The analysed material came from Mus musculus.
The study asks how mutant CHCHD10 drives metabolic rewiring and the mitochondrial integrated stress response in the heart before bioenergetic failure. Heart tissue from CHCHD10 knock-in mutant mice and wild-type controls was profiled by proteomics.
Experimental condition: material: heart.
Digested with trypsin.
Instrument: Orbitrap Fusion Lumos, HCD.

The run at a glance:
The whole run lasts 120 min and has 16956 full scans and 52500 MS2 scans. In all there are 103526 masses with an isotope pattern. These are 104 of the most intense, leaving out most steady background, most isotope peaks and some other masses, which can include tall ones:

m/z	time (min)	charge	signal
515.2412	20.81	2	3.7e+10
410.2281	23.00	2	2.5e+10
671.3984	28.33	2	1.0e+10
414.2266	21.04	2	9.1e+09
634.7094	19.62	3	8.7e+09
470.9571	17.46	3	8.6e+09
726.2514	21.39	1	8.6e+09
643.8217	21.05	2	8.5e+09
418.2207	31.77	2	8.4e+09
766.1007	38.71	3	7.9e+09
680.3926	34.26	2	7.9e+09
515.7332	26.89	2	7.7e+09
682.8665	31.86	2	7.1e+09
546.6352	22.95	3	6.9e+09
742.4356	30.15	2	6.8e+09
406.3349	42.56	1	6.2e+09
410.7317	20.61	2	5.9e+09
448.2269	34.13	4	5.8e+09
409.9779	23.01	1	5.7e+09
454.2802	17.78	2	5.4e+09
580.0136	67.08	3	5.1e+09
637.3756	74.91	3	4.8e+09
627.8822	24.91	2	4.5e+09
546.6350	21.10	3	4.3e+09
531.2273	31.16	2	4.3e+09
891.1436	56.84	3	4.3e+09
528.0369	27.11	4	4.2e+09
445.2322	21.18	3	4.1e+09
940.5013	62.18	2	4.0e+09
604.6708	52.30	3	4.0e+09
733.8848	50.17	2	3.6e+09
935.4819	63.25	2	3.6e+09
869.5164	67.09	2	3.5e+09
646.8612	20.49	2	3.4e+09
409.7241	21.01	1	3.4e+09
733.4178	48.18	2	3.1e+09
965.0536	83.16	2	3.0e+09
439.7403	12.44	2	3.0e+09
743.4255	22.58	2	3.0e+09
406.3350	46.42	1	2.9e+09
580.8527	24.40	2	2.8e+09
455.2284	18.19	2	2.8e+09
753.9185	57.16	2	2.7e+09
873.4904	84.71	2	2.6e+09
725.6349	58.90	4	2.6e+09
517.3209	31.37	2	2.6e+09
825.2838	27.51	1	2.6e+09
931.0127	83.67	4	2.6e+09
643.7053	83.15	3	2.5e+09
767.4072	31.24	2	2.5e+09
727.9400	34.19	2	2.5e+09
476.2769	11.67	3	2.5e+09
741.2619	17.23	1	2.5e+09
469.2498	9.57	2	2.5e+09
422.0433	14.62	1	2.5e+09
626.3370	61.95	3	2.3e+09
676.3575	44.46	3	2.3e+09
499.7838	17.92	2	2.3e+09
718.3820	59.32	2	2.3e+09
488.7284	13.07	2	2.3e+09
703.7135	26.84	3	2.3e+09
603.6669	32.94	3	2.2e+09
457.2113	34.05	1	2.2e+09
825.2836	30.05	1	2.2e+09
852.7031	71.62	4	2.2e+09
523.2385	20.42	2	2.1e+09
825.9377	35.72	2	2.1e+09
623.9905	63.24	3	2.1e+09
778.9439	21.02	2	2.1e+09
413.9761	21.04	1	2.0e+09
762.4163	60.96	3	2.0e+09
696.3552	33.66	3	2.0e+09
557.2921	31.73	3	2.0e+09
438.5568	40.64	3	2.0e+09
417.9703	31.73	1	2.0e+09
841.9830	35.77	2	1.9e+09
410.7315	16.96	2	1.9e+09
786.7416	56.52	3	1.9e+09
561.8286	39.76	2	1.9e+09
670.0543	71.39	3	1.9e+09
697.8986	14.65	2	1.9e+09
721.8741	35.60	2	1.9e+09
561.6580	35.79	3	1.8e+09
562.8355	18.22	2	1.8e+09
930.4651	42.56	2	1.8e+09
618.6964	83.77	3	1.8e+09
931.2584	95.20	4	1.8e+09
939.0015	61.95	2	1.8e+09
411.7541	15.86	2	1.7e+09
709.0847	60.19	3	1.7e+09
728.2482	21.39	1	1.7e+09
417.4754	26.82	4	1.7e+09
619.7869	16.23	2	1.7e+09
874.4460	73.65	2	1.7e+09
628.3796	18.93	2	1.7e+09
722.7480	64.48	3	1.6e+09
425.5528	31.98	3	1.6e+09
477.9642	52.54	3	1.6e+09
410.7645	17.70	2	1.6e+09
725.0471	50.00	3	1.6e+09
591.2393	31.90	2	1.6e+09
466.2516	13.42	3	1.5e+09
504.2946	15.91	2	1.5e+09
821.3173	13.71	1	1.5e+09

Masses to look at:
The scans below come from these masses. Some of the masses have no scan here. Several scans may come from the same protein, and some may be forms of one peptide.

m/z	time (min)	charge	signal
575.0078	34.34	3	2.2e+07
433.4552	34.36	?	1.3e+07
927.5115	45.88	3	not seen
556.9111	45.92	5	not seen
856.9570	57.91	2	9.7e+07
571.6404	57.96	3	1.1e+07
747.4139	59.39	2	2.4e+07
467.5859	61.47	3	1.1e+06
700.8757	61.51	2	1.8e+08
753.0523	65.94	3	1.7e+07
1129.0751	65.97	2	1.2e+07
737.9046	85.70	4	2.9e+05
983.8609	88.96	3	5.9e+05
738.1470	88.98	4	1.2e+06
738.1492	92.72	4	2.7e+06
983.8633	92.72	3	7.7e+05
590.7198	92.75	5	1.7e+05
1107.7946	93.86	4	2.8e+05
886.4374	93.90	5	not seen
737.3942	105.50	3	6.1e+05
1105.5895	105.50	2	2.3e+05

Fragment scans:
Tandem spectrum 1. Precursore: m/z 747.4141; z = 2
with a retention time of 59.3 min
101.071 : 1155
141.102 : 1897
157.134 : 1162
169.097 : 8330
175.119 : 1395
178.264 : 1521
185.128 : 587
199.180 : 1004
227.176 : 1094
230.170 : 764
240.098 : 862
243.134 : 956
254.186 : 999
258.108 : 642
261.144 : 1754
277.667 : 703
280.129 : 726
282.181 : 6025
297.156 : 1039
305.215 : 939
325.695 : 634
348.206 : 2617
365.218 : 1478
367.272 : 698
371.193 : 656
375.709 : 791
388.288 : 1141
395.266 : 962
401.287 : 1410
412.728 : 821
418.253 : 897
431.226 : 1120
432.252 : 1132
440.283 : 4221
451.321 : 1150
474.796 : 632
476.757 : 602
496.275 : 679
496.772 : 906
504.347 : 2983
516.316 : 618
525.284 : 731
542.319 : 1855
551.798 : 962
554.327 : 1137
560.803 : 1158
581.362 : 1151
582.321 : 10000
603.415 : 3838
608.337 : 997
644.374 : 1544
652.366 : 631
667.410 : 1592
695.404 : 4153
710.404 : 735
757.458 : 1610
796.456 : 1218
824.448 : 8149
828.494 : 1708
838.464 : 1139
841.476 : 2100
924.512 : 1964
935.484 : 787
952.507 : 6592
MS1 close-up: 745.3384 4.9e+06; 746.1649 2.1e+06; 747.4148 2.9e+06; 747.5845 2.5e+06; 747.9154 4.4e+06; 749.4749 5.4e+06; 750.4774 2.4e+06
Suggested sequence: (+304.21)-NYLEQPAILE - 0.99
From: a variant or close relative of Sarcoplasmic/endoplasmic reticulum calcium ATPase 2 (Atp2a2, O55143)
Peak labels: 101.071: imm. Q, 243.134: y2-H2O, 261.144: y2, 282.181: internal PAI, 297.156: internal QPA, 305.215: cleaved tag, 371.193: internal LEQ, 395.266: internal PAIL, 542.319: y5, 554.327: a2, 582.321: b2, 652.366: y6-H2O, 667.410: a3, 695.404: b3, 796.456: a4, 824.448: b4, 924.512: a5, 935.484: b5-NH3, 952.507: b5

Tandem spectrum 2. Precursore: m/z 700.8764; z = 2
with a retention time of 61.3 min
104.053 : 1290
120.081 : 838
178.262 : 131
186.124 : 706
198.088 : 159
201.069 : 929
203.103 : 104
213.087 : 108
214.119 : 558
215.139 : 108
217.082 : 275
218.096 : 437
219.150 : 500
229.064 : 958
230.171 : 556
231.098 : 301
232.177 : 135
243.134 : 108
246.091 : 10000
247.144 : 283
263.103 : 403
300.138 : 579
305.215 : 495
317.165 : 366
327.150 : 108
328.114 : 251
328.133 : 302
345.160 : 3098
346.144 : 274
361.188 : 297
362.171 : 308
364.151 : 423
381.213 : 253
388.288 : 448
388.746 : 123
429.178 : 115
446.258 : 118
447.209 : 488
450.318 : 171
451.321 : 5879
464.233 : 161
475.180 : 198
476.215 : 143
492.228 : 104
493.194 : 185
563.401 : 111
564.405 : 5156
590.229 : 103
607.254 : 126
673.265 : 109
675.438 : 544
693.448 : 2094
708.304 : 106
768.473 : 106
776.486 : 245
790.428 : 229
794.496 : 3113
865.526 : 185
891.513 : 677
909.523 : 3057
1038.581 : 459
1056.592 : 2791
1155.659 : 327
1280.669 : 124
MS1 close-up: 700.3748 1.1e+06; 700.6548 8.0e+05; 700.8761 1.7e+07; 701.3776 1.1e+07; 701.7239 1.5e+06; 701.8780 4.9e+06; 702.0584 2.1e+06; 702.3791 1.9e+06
Suggested sequence: MNVFDTELK(+304.21) - 0.99
From: Sarcoplasmic/endoplasmic reticulum calcium ATPase 2 (Atp2a2, O55143)
Peak labels: 104.053: imm. M, 120.081: imm. F, 186.124: internal NV-CO, 203.103: internal TE-CO, 213.087: internal TE-H2O, 214.119: internal NV, 215.139: internal EL-CO, 217.082: internal DT, 218.096: a2, 219.150: internal VF-CO, 229.064: b2-NH3, 231.098: internal TE, 243.134: internal EL, 246.091: b2, 247.144: internal VF, 263.103: internal FD, 305.215: cleaved tag, 317.165: a3, 327.150: b3-H2O, 328.133: b3-NH3, 345.160: b3, 361.188: internal NVF, 362.171: internal VFD, 364.151: internal FDT, 388.746: y4-H2O++, 446.258: y5-H2O++, 451.321: y1, 464.233: a4, 476.215: internal NVFD, 492.228: b4, 493.194: internal FDTE, 564.405: y2, 590.229: b5-NH3, 607.254: b5, 675.438: y3-H2O, 693.448: y3, 708.304: b6, 776.486: y4-H2O, 794.496: y4, 891.513: y5-H2O, 909.523: y5, 1038.581: y6-H2O, 1056.592: y6, 1155.659: y7

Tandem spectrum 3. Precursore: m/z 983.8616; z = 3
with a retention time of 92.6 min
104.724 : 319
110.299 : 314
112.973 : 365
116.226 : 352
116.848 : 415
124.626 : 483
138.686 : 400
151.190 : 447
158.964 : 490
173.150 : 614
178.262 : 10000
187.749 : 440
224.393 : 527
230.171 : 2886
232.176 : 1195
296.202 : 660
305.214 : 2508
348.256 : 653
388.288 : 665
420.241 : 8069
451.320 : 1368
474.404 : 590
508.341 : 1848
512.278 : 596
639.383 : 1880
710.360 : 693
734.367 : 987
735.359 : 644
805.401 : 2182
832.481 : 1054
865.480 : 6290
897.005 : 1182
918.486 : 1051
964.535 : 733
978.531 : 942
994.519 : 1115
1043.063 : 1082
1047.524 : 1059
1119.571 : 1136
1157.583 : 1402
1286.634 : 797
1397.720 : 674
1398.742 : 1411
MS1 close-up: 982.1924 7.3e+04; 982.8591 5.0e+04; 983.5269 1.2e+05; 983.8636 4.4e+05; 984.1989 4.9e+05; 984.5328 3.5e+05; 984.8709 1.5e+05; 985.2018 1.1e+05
Suggested sequence: (+304.21)-N(+0.98)AENAIEALK(+304.21)EYEPEMGK(+304.21) - 0.98
From: Sarcoplasmic/endoplasmic reticulum calcium ATPase 2 (Atp2a2, O55143) (or a close relative)
Peak labels: 305.214: cleaved tag, 420.241: b1, 451.320: y1, 508.341: y2, 639.383: y3, 734.367: b4, 805.401: b5, 832.481: b10++, 865.480: y5, 897.005: b11++, 918.486: b6, 978.531: b12++, 994.519: y6, 1043.063: b13++, 1047.524: b7, 1157.583: y7, 1286.634: y8

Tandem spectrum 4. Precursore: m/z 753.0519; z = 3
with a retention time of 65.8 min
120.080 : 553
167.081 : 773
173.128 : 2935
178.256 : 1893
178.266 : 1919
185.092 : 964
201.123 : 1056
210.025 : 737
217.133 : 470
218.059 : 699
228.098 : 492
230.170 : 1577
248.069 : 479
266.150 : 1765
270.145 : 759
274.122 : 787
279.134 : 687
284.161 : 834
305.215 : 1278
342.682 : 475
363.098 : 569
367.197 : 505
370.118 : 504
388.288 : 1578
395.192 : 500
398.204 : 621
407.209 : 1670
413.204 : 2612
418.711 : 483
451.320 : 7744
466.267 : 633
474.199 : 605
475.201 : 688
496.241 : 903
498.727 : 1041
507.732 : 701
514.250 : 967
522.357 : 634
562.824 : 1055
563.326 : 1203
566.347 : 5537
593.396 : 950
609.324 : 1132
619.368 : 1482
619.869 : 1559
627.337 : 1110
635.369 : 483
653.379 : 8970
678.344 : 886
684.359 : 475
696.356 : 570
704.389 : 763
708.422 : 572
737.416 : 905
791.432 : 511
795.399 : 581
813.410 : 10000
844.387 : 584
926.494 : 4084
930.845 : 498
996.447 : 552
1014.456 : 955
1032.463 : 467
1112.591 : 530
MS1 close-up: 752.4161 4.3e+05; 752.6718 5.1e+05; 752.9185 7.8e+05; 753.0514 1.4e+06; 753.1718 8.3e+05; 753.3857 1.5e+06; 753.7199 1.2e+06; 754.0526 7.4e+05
Suggested sequence: SLPSVETLGC(+57.02)TSVIC(+57.02)SDK(+304.21) - 0.90
From: Sarcoplasmic/endoplasmic reticulum calcium ATPase 2 (Atp2a2, O55143) (or a close relative)
Peak labels: 167.081: internal PS-H2O, 173.128: a2, 185.092: internal PS, 201.123: b2, 218.059: internal GC(+57.02), 248.069: internal C(+57.02)S, 266.150: internal PSV-H2O, 274.122: internal IC(+57.02), 284.161: internal PSV, 305.215: cleaved tag, 363.098: internal C(+57.02)SD, 367.197: b4-H2O, 398.204: y4-H2O++, 407.209: y4++, 413.204: internal PSVE, 451.320: y1, 466.267: b5-H2O, 514.250: internal PSVET, 566.347: y2, 627.337: internal PSVETL, 635.369: y3-H2O, 653.379: y3, 696.356: b7-H2O, 795.399: y4-H2O, 813.410: y4, 926.494: y5, 1112.591: y7

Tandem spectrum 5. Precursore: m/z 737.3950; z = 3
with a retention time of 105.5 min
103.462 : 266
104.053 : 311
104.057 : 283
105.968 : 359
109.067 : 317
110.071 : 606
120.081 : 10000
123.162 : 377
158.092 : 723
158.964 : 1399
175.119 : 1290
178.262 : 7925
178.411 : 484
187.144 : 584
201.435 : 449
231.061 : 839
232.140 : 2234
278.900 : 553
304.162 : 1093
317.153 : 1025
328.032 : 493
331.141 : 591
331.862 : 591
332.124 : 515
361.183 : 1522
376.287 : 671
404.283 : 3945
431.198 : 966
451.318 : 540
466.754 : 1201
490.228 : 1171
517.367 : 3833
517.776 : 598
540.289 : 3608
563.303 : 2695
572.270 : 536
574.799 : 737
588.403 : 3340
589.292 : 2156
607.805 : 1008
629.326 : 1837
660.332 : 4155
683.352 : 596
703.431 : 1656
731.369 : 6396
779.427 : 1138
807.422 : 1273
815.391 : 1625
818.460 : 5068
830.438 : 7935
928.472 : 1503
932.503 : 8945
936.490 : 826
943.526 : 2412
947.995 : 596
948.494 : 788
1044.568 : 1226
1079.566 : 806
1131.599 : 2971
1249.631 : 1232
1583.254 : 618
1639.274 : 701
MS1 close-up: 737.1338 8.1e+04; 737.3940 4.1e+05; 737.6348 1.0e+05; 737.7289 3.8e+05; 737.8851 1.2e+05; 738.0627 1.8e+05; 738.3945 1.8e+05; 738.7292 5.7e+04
Suggested sequence: (+304.21)-VLADDNFSTIVAAVEEGR - 0.99
From: Sarcoplasmic/endoplasmic reticulum calcium ATPase 2 (Atp2a2, O55143) (or a close relative)
Peak labels: 120.081: imm. F, 158.092: y1-NH3, 175.119: y1, 231.061: internal DD, 232.140: y2, 361.183: y3, 376.287: a1, 404.283: b1, 490.228: y4, 517.367: b2, 572.270: y5-NH3, 588.403: b3, 589.292: y5, 660.332: y6, 703.431: b4, 731.369: y7, 818.460: b5, 830.438: y8, 932.503: b6, 943.526: y9, 1044.568: y10, 1079.566: b7, 1131.599: y11, 1249.631: b9-H2O

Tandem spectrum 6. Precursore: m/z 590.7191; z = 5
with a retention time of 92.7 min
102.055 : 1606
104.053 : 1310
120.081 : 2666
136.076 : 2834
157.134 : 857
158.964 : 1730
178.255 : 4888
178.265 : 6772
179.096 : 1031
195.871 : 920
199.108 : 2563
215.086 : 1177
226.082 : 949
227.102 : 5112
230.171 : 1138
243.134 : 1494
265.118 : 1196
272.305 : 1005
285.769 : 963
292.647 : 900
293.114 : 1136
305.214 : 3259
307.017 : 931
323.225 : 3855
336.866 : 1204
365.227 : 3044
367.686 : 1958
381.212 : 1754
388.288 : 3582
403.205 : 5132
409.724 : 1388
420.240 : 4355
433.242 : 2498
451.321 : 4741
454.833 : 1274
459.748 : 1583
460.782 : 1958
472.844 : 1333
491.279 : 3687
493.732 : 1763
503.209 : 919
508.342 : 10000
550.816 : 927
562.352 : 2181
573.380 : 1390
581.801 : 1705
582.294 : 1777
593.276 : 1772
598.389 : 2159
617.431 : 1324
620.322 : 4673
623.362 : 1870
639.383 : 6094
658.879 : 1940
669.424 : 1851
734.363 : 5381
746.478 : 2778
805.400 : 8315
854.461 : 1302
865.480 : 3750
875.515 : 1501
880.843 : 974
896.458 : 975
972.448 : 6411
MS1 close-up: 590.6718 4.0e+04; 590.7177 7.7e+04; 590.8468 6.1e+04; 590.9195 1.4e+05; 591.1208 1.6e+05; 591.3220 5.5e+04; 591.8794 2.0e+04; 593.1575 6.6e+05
The same neutral mass as scan 3, in a different charge state and at about the same time. Shared peaks include scan 3's b1, b4, b5, y1, y2, y3 and y5.
Suggested sequence: (+304.21)-N(+0.98)AENAIEALK(+304.21)EYEPEMGK(+304.21) - 0.99
From: Sarcoplasmic/endoplasmic reticulum calcium ATPase 2 (Atp2a2, O55143) (or a close relative)
Peak labels: 102.055: imm. E, 104.053: imm. M, 136.076: imm. Y, 305.214: cleaved tag, 420.240: b1, 433.242: y5++, 451.321: y1, 491.279: b2, 508.342: y2, 617.431: internal ALK(+304.21), 620.322: b3, 639.383: y3, 734.363: b4, 746.478: internal EALK(+304.21), 805.400: b5, 854.461: internal K(+304.21)EYE, 865.480: y5

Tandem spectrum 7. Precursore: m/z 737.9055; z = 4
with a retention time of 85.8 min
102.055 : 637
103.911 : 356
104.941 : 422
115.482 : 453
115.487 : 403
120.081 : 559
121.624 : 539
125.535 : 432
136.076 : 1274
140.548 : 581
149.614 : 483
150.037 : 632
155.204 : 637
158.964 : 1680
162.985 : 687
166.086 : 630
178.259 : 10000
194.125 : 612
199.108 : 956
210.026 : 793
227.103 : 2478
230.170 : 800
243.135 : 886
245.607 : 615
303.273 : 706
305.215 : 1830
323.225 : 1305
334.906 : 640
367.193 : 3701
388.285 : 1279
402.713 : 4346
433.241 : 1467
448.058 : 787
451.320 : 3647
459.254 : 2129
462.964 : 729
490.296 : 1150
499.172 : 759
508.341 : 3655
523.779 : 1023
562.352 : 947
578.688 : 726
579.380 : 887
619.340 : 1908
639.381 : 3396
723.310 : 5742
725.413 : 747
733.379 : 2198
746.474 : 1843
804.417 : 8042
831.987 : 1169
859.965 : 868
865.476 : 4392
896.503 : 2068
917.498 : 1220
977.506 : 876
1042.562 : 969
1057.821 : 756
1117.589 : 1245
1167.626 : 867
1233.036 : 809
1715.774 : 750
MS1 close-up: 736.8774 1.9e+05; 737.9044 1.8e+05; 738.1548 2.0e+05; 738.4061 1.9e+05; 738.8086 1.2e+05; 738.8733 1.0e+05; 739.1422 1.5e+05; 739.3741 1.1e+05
Relative to scan 6, this peptide measures about 0.97 Da lighter. The peaks in common include that scan's y1, y2, y3, y5 and y5++. Shifted by that mass: scan 6's b4 to 733.379, b5 to 804.417.
Suggested sequence: (+304.21)-NAENAIEALK(+304.21)EYEPEMGK(+304.21) - 0.99
From: Sarcoplasmic/endoplasmic reticulum calcium ATPase 2 (Atp2a2, O55143) (or a close relative)
Peak labels: 102.055: imm. E, 136.076: imm. Y, 305.215: cleaved tag, 433.241: y5++, 451.320: y1, 490.296: b2, 508.341: y2, 619.340: b3, 639.381: y3, 725.413: internal K(+304.21)EY, 733.379: b4, 746.474: internal EALK(+304.21), 804.417: b5, 831.987: b10++, 859.965: y9++, 865.476: y5, 896.503: b11++, 917.498: b6, 1042.562: b13++, 1117.589: b8

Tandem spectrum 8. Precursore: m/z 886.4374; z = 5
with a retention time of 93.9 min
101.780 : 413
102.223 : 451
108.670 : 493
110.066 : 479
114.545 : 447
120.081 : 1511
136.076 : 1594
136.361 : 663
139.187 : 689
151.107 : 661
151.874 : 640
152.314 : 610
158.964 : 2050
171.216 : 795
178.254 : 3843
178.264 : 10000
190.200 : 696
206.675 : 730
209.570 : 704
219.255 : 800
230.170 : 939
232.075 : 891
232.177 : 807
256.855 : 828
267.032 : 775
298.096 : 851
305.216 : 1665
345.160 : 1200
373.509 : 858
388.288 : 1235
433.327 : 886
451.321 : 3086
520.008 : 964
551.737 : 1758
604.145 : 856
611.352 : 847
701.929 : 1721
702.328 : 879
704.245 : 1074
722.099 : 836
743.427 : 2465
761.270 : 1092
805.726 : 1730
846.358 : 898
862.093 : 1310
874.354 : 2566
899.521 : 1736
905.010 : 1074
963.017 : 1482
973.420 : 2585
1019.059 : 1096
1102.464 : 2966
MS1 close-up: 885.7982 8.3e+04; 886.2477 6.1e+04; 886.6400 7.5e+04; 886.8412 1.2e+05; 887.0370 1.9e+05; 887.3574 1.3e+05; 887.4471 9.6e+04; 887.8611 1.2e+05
Suggested sequence: C(+57.02)HQYDGLVELATIC(+57.02)ALC(+57.02)NDSALDYNEAK(+304.21)GVYEK(+304.21) - 0.90
From: Sarcoplasmic/endoplasmic reticulum calcium ATPase 2 (Atp2a2, O55143)
Peak labels: 136.076: imm. Y, 298.096: b2, 305.216: cleaved tag, 345.160: internal IC(+57.02)A, 451.321: y1, 551.737: b9++, 701.929: y7++, 704.245: b5, 743.427: y3, 761.270: b6, 846.358: a7, 862.093: y17+++, 874.354: b7, 899.521: y5, 905.010: y10++, 973.420: b8, 1019.059: y12++, 1102.464: b9

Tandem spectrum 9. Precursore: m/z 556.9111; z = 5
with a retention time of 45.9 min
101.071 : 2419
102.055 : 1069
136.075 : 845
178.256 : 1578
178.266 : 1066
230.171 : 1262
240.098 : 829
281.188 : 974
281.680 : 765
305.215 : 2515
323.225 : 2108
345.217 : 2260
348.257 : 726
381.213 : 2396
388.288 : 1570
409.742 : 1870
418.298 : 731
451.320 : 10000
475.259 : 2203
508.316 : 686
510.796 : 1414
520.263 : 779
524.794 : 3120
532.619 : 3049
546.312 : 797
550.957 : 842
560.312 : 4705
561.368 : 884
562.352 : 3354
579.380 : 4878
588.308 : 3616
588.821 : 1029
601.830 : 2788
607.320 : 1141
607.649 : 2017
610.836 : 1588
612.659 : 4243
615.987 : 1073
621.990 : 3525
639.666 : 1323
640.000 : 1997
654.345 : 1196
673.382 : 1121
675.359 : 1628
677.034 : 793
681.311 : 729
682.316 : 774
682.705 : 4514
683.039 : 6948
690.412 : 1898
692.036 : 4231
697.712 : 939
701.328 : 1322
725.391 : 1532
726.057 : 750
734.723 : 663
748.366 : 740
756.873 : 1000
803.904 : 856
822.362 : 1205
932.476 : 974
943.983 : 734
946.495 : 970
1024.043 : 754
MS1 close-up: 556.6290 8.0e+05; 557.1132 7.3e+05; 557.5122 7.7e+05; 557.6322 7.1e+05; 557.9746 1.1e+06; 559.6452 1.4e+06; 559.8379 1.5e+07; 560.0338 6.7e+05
Suggested sequence: (+304.21)-IRDEMVATEQERTPLQQK(+304.21) - 0.99
From: Sarcoplasmic/endoplasmic reticulum calcium ATPase 2 (Atp2a2, O55143)
Peak labels: 101.071: imm. Q, 102.055: imm. E, 281.680: y2-NH3++, 305.215: cleaved tag, 345.217: b3++, 409.742: b4++, 418.298: b1, 451.320: y1, 475.259: b5++, 524.794: b6++, 560.312: b7++, 561.368: y2-H2O, 562.352: y2-NH3, 579.380: y2, 588.308: b12+++, 601.830: b8-H2O++, 610.836: b8++, 621.990: b13+++, 654.345: b14+++, 675.359: b9++, 690.412: y3-NH3, 692.036: b15+++, 734.723: b16+++, 803.904: b11++, 932.476: b13++

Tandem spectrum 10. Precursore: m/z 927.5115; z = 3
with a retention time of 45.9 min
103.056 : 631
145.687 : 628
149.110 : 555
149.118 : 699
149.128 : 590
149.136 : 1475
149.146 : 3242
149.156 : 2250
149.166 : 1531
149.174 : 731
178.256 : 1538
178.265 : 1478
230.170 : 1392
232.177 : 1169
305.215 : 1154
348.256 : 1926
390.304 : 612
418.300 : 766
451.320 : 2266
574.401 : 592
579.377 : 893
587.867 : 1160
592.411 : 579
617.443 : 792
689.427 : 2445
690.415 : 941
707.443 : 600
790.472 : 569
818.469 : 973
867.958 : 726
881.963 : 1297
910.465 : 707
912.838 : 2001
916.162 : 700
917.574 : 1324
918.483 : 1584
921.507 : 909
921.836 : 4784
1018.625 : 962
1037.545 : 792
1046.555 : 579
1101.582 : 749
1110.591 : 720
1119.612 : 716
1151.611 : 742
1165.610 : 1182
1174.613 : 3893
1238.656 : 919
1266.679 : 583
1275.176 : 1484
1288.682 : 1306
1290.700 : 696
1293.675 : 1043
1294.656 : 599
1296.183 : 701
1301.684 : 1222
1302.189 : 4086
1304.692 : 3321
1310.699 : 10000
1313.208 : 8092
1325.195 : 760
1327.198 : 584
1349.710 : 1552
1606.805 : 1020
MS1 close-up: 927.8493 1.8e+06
Same neutral mass as scan 9, in a different charge state and at about the same time. Shared peaks include that scan's b1, y1 and y2.
Suggested sequence: (+304.21)-IRDEMVATEQERTPLQQK(+304.21) - 0.99
From: Sarcoplasmic/endoplasmic reticulum calcium ATPase 2 (Atp2a2, O55143)
Peak labels: 305.215: cleaved tag, 390.304: a1, 418.300: b1, 451.320: y1, 574.401: b2, 579.377: y2, 587.867: y7++, 689.427: b3, 690.415: y3-NH3, 707.443: y3, 790.472: a4, 818.469: b4, 881.963: b12++, 917.574: y5, 921.507: precursor-H2O+++, 921.836: precursor-NH3+++, 1018.625: y6, 1037.545: b15++, 1046.555: y15++, 1101.582: b16++, 1119.612: b7, 1165.610: b17++, 1349.710: b9, 1606.805: b11

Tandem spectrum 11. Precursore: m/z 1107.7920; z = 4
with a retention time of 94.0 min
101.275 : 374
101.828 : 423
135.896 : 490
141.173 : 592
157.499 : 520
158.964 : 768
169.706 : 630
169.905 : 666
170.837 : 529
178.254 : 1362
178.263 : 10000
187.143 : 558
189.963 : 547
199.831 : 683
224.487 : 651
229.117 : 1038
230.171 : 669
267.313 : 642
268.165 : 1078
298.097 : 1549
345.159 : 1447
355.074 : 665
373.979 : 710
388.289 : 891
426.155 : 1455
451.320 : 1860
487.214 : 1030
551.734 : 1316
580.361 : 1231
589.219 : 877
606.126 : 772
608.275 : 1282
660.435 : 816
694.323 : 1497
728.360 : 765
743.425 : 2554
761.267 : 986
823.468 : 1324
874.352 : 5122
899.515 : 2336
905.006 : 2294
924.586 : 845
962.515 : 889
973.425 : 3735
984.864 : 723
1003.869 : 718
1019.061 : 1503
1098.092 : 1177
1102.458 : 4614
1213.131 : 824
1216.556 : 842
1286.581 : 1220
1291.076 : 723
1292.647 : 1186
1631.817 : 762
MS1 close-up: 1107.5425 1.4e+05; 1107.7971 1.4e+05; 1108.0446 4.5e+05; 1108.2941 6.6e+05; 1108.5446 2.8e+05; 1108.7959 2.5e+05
Same neutral mass as scan 8, in a different charge state and at about the same time. Recurring here: that scan's b8, b9, b9++, y1, y3, y5, y10++ and y12++.
Suggested sequence: C(+57.02)HQYDGLVELATIC(+57.02)ALC(+57.02)NDSALDYNEAK(+304.21)GVYEK(+304.21) - 0.99
From: Sarcoplasmic/endoplasmic reticulum calcium ATPase 2 (Atp2a2, O55143)
Peak labels: 229.117: internal VE, 298.097: b2, 345.159: internal IC(+57.02)A, 426.155: b3, 451.320: y1, 487.214: b8++, 551.734: b9++, 580.361: y2, 589.219: b4, 608.275: b10++, 660.435: internal AK(+304.21)GV, 694.323: b12++, 743.425: y3, 761.267: b6, 823.468: y9++, 874.352: b7, 899.515: y5, 905.006: y10++, 962.515: y11++, 973.425: b8, 1019.061: y12++, 1098.092: y14++, 1102.458: b9, 1286.581: b11, 1292.647: y17++

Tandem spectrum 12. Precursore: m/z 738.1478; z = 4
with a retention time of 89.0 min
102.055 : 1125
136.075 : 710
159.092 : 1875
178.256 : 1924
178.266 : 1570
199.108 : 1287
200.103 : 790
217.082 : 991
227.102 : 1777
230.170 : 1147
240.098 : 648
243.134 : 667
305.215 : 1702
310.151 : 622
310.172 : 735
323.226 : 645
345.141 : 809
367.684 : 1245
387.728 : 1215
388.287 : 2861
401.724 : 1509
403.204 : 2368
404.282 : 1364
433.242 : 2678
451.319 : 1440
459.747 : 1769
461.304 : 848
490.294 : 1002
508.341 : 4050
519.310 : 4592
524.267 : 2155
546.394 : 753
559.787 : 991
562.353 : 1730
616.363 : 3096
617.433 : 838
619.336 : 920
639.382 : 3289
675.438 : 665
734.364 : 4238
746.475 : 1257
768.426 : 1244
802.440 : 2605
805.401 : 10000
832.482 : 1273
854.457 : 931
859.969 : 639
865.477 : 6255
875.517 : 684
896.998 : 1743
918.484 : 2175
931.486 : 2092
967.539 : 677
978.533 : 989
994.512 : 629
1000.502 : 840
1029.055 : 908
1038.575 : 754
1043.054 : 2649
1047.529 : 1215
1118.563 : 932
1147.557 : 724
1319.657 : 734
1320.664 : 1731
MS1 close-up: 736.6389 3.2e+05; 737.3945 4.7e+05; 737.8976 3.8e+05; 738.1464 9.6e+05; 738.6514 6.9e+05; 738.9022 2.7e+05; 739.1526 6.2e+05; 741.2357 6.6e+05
Same neutral mass as scan 3, in a different charge state, but 4 min earlier. A modification may sit on another residue here, which would move the fragments between the two sites. Recurring here: that scan's b11++, b12++, b13++, y1, y2, y3, y5 and y6.
Suggested sequence: (+304.21)-NAEN(+0.98)AIEALK(+304.21)EYEPEMGK(+304.21) - 0.99
From: Sarcoplasmic/endoplasmic reticulum calcium ATPase 2 (Atp2a2, O55143) (or a close relative)
Peak labels: 102.055: imm. E, 136.075: imm. Y, 199.108: internal EP-CO, 227.102: internal EP, 243.134: internal IE, 305.215: cleaved tag, 433.242: y5++, 451.319: y1, 490.294: b2, 508.341: y2, 546.394: internal LK(+304.21), 562.353: internal K(+304.21)E, 617.433: internal ALK(+304.21), 619.336: b3, 639.382: y3, 675.438: internal LK(+304.21)E, 734.364: b4, 746.475: internal EALK(+304.21), 768.426: y4, 805.401: b5, 832.482: b10++, 854.457: internal K(+304.21)EYE, 859.969: y9++, 865.477: y5, 896.998: b11++, 918.484: b6, 978.533: b12++, 994.512: y6, 1043.054: b13++, 1047.529: b7, 1118.563: b8

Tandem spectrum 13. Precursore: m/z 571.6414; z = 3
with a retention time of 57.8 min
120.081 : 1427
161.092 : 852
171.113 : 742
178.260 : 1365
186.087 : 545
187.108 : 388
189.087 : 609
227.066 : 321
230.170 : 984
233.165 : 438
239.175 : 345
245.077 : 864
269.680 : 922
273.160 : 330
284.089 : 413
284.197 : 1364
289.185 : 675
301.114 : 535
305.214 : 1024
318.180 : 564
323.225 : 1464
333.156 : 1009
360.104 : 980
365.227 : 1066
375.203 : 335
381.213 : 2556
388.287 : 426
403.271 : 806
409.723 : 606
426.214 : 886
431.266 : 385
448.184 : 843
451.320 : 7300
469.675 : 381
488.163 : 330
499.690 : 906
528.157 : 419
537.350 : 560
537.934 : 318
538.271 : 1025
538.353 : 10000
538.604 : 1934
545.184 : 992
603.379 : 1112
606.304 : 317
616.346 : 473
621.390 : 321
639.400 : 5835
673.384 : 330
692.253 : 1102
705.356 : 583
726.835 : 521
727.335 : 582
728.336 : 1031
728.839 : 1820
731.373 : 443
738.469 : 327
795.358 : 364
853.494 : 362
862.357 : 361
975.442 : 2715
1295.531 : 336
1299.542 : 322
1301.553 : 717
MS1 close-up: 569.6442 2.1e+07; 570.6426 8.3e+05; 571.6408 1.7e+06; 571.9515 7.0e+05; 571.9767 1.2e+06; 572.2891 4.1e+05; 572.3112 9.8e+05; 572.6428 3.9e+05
Suggested sequence: IGIFGQDEDVTSK(+304.21) - 0.99
From: Sarcoplasmic/endoplasmic reticulum calcium ATPase 2 (Atp2a2, O55143)
Peak labels: 120.081: imm. F, 161.092: internal TS-CO, 171.113: b2, 186.087: internal GQ, 189.087: internal TS, 227.066: internal DE-H2O, 245.077: internal DE, 269.680: y2++, 284.197: b3, 301.114: internal GQD, 305.214: cleaved tag, 318.180: internal GIF, 333.156: internal FGQ, 360.104: internal DED, 375.203: internal GIFG, 403.271: a4, 431.266: b4, 448.184: internal FGQD, 451.320: y1, 488.163: internal QDED, 538.353: y2, 616.346: b6, 621.390: y3-H2O, 639.400: y3, 731.373: b7, 738.469: y4, 853.494: y5, 975.442: b9

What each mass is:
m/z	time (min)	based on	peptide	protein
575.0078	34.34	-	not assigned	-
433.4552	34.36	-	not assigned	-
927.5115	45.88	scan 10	(+304.21)-IRDEMVATEQERTPLQQK(+304.21)	Atp2a2
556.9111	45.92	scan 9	(+304.21)-IRDEMVATEQERTPLQQK(+304.21)	Atp2a2
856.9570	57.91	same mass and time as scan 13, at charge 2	IGIFGQDEDVTSK(+304.21)	Atp2a2
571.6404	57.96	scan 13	IGIFGQDEDVTSK(+304.21)	Atp2a2
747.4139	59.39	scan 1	(+304.21)-NYLEQPAILE	a variant or close relative of Atp2a2
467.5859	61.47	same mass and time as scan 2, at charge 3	MNVFDTELK(+304.21)	Atp2a2
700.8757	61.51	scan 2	MNVFDTELK(+304.21)	Atp2a2
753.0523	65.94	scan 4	SLPSVETLGC(+57.02)TSVIC(+57.02)SDK(+304.21)	Atp2a2 (or a close relative)
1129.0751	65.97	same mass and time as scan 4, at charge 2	SLPSVETLGC(+57.02)TSVIC(+57.02)SDK(+304.21)	Atp2a2 (or a close relative)
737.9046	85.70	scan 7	(+304.21)-NAENAIEALK(+304.21)EYEPEMGK(+304.21)	Atp2a2 (or a close relative)
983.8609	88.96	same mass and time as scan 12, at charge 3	(+304.21)-NAEN(+0.98)AIEALK(+304.21)EYEPEMGK(+304.21)	Atp2a2 (or a close relative)
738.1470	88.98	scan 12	(+304.21)-NAEN(+0.98)AIEALK(+304.21)EYEPEMGK(+304.21)	Atp2a2 (or a close relative)
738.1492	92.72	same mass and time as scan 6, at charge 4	(+304.21)-N(+0.98)AENAIEALK(+304.21)EYEPEMGK(+304.21)	Atp2a2 (or a close relative)
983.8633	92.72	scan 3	(+304.21)-N(+0.98)AENAIEALK(+304.21)EYEPEMGK(+304.21)	Atp2a2 (or a close relative)
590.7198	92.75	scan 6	(+304.21)-N(+0.98)AENAIEALK(+304.21)EYEPEMGK(+304.21)	Atp2a2 (or a close relative)
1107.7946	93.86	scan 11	C(+57.02)HQYDGLVELATIC(+57.02)ALC(+57.02)NDSALDYNEAK(+304.21)GVYEK(+304.21)	Atp2a2
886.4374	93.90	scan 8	C(+57.02)HQYDGLVELATIC(+57.02)ALC(+57.02)NDSALDYNEAK(+304.21)GVYEK(+304.21)	Atp2a2
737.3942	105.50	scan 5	(+304.21)-VLADDNFSTIVAAVEEGR	Atp2a2 (or a close relative)
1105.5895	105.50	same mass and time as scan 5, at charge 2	(+304.21)-VLADDNFSTIVAAVEEGR	Atp2a2 (or a close relative)

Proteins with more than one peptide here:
- Scans 1, 2, 3, 4, 5, 6, 7, 8, 9, 10, 11, 12 and 13: 8 peptides of Sarcoplasmic/endoplasmic reticulum calcium ATPase 2 (Atp2a2, O55143) or of its close relatives.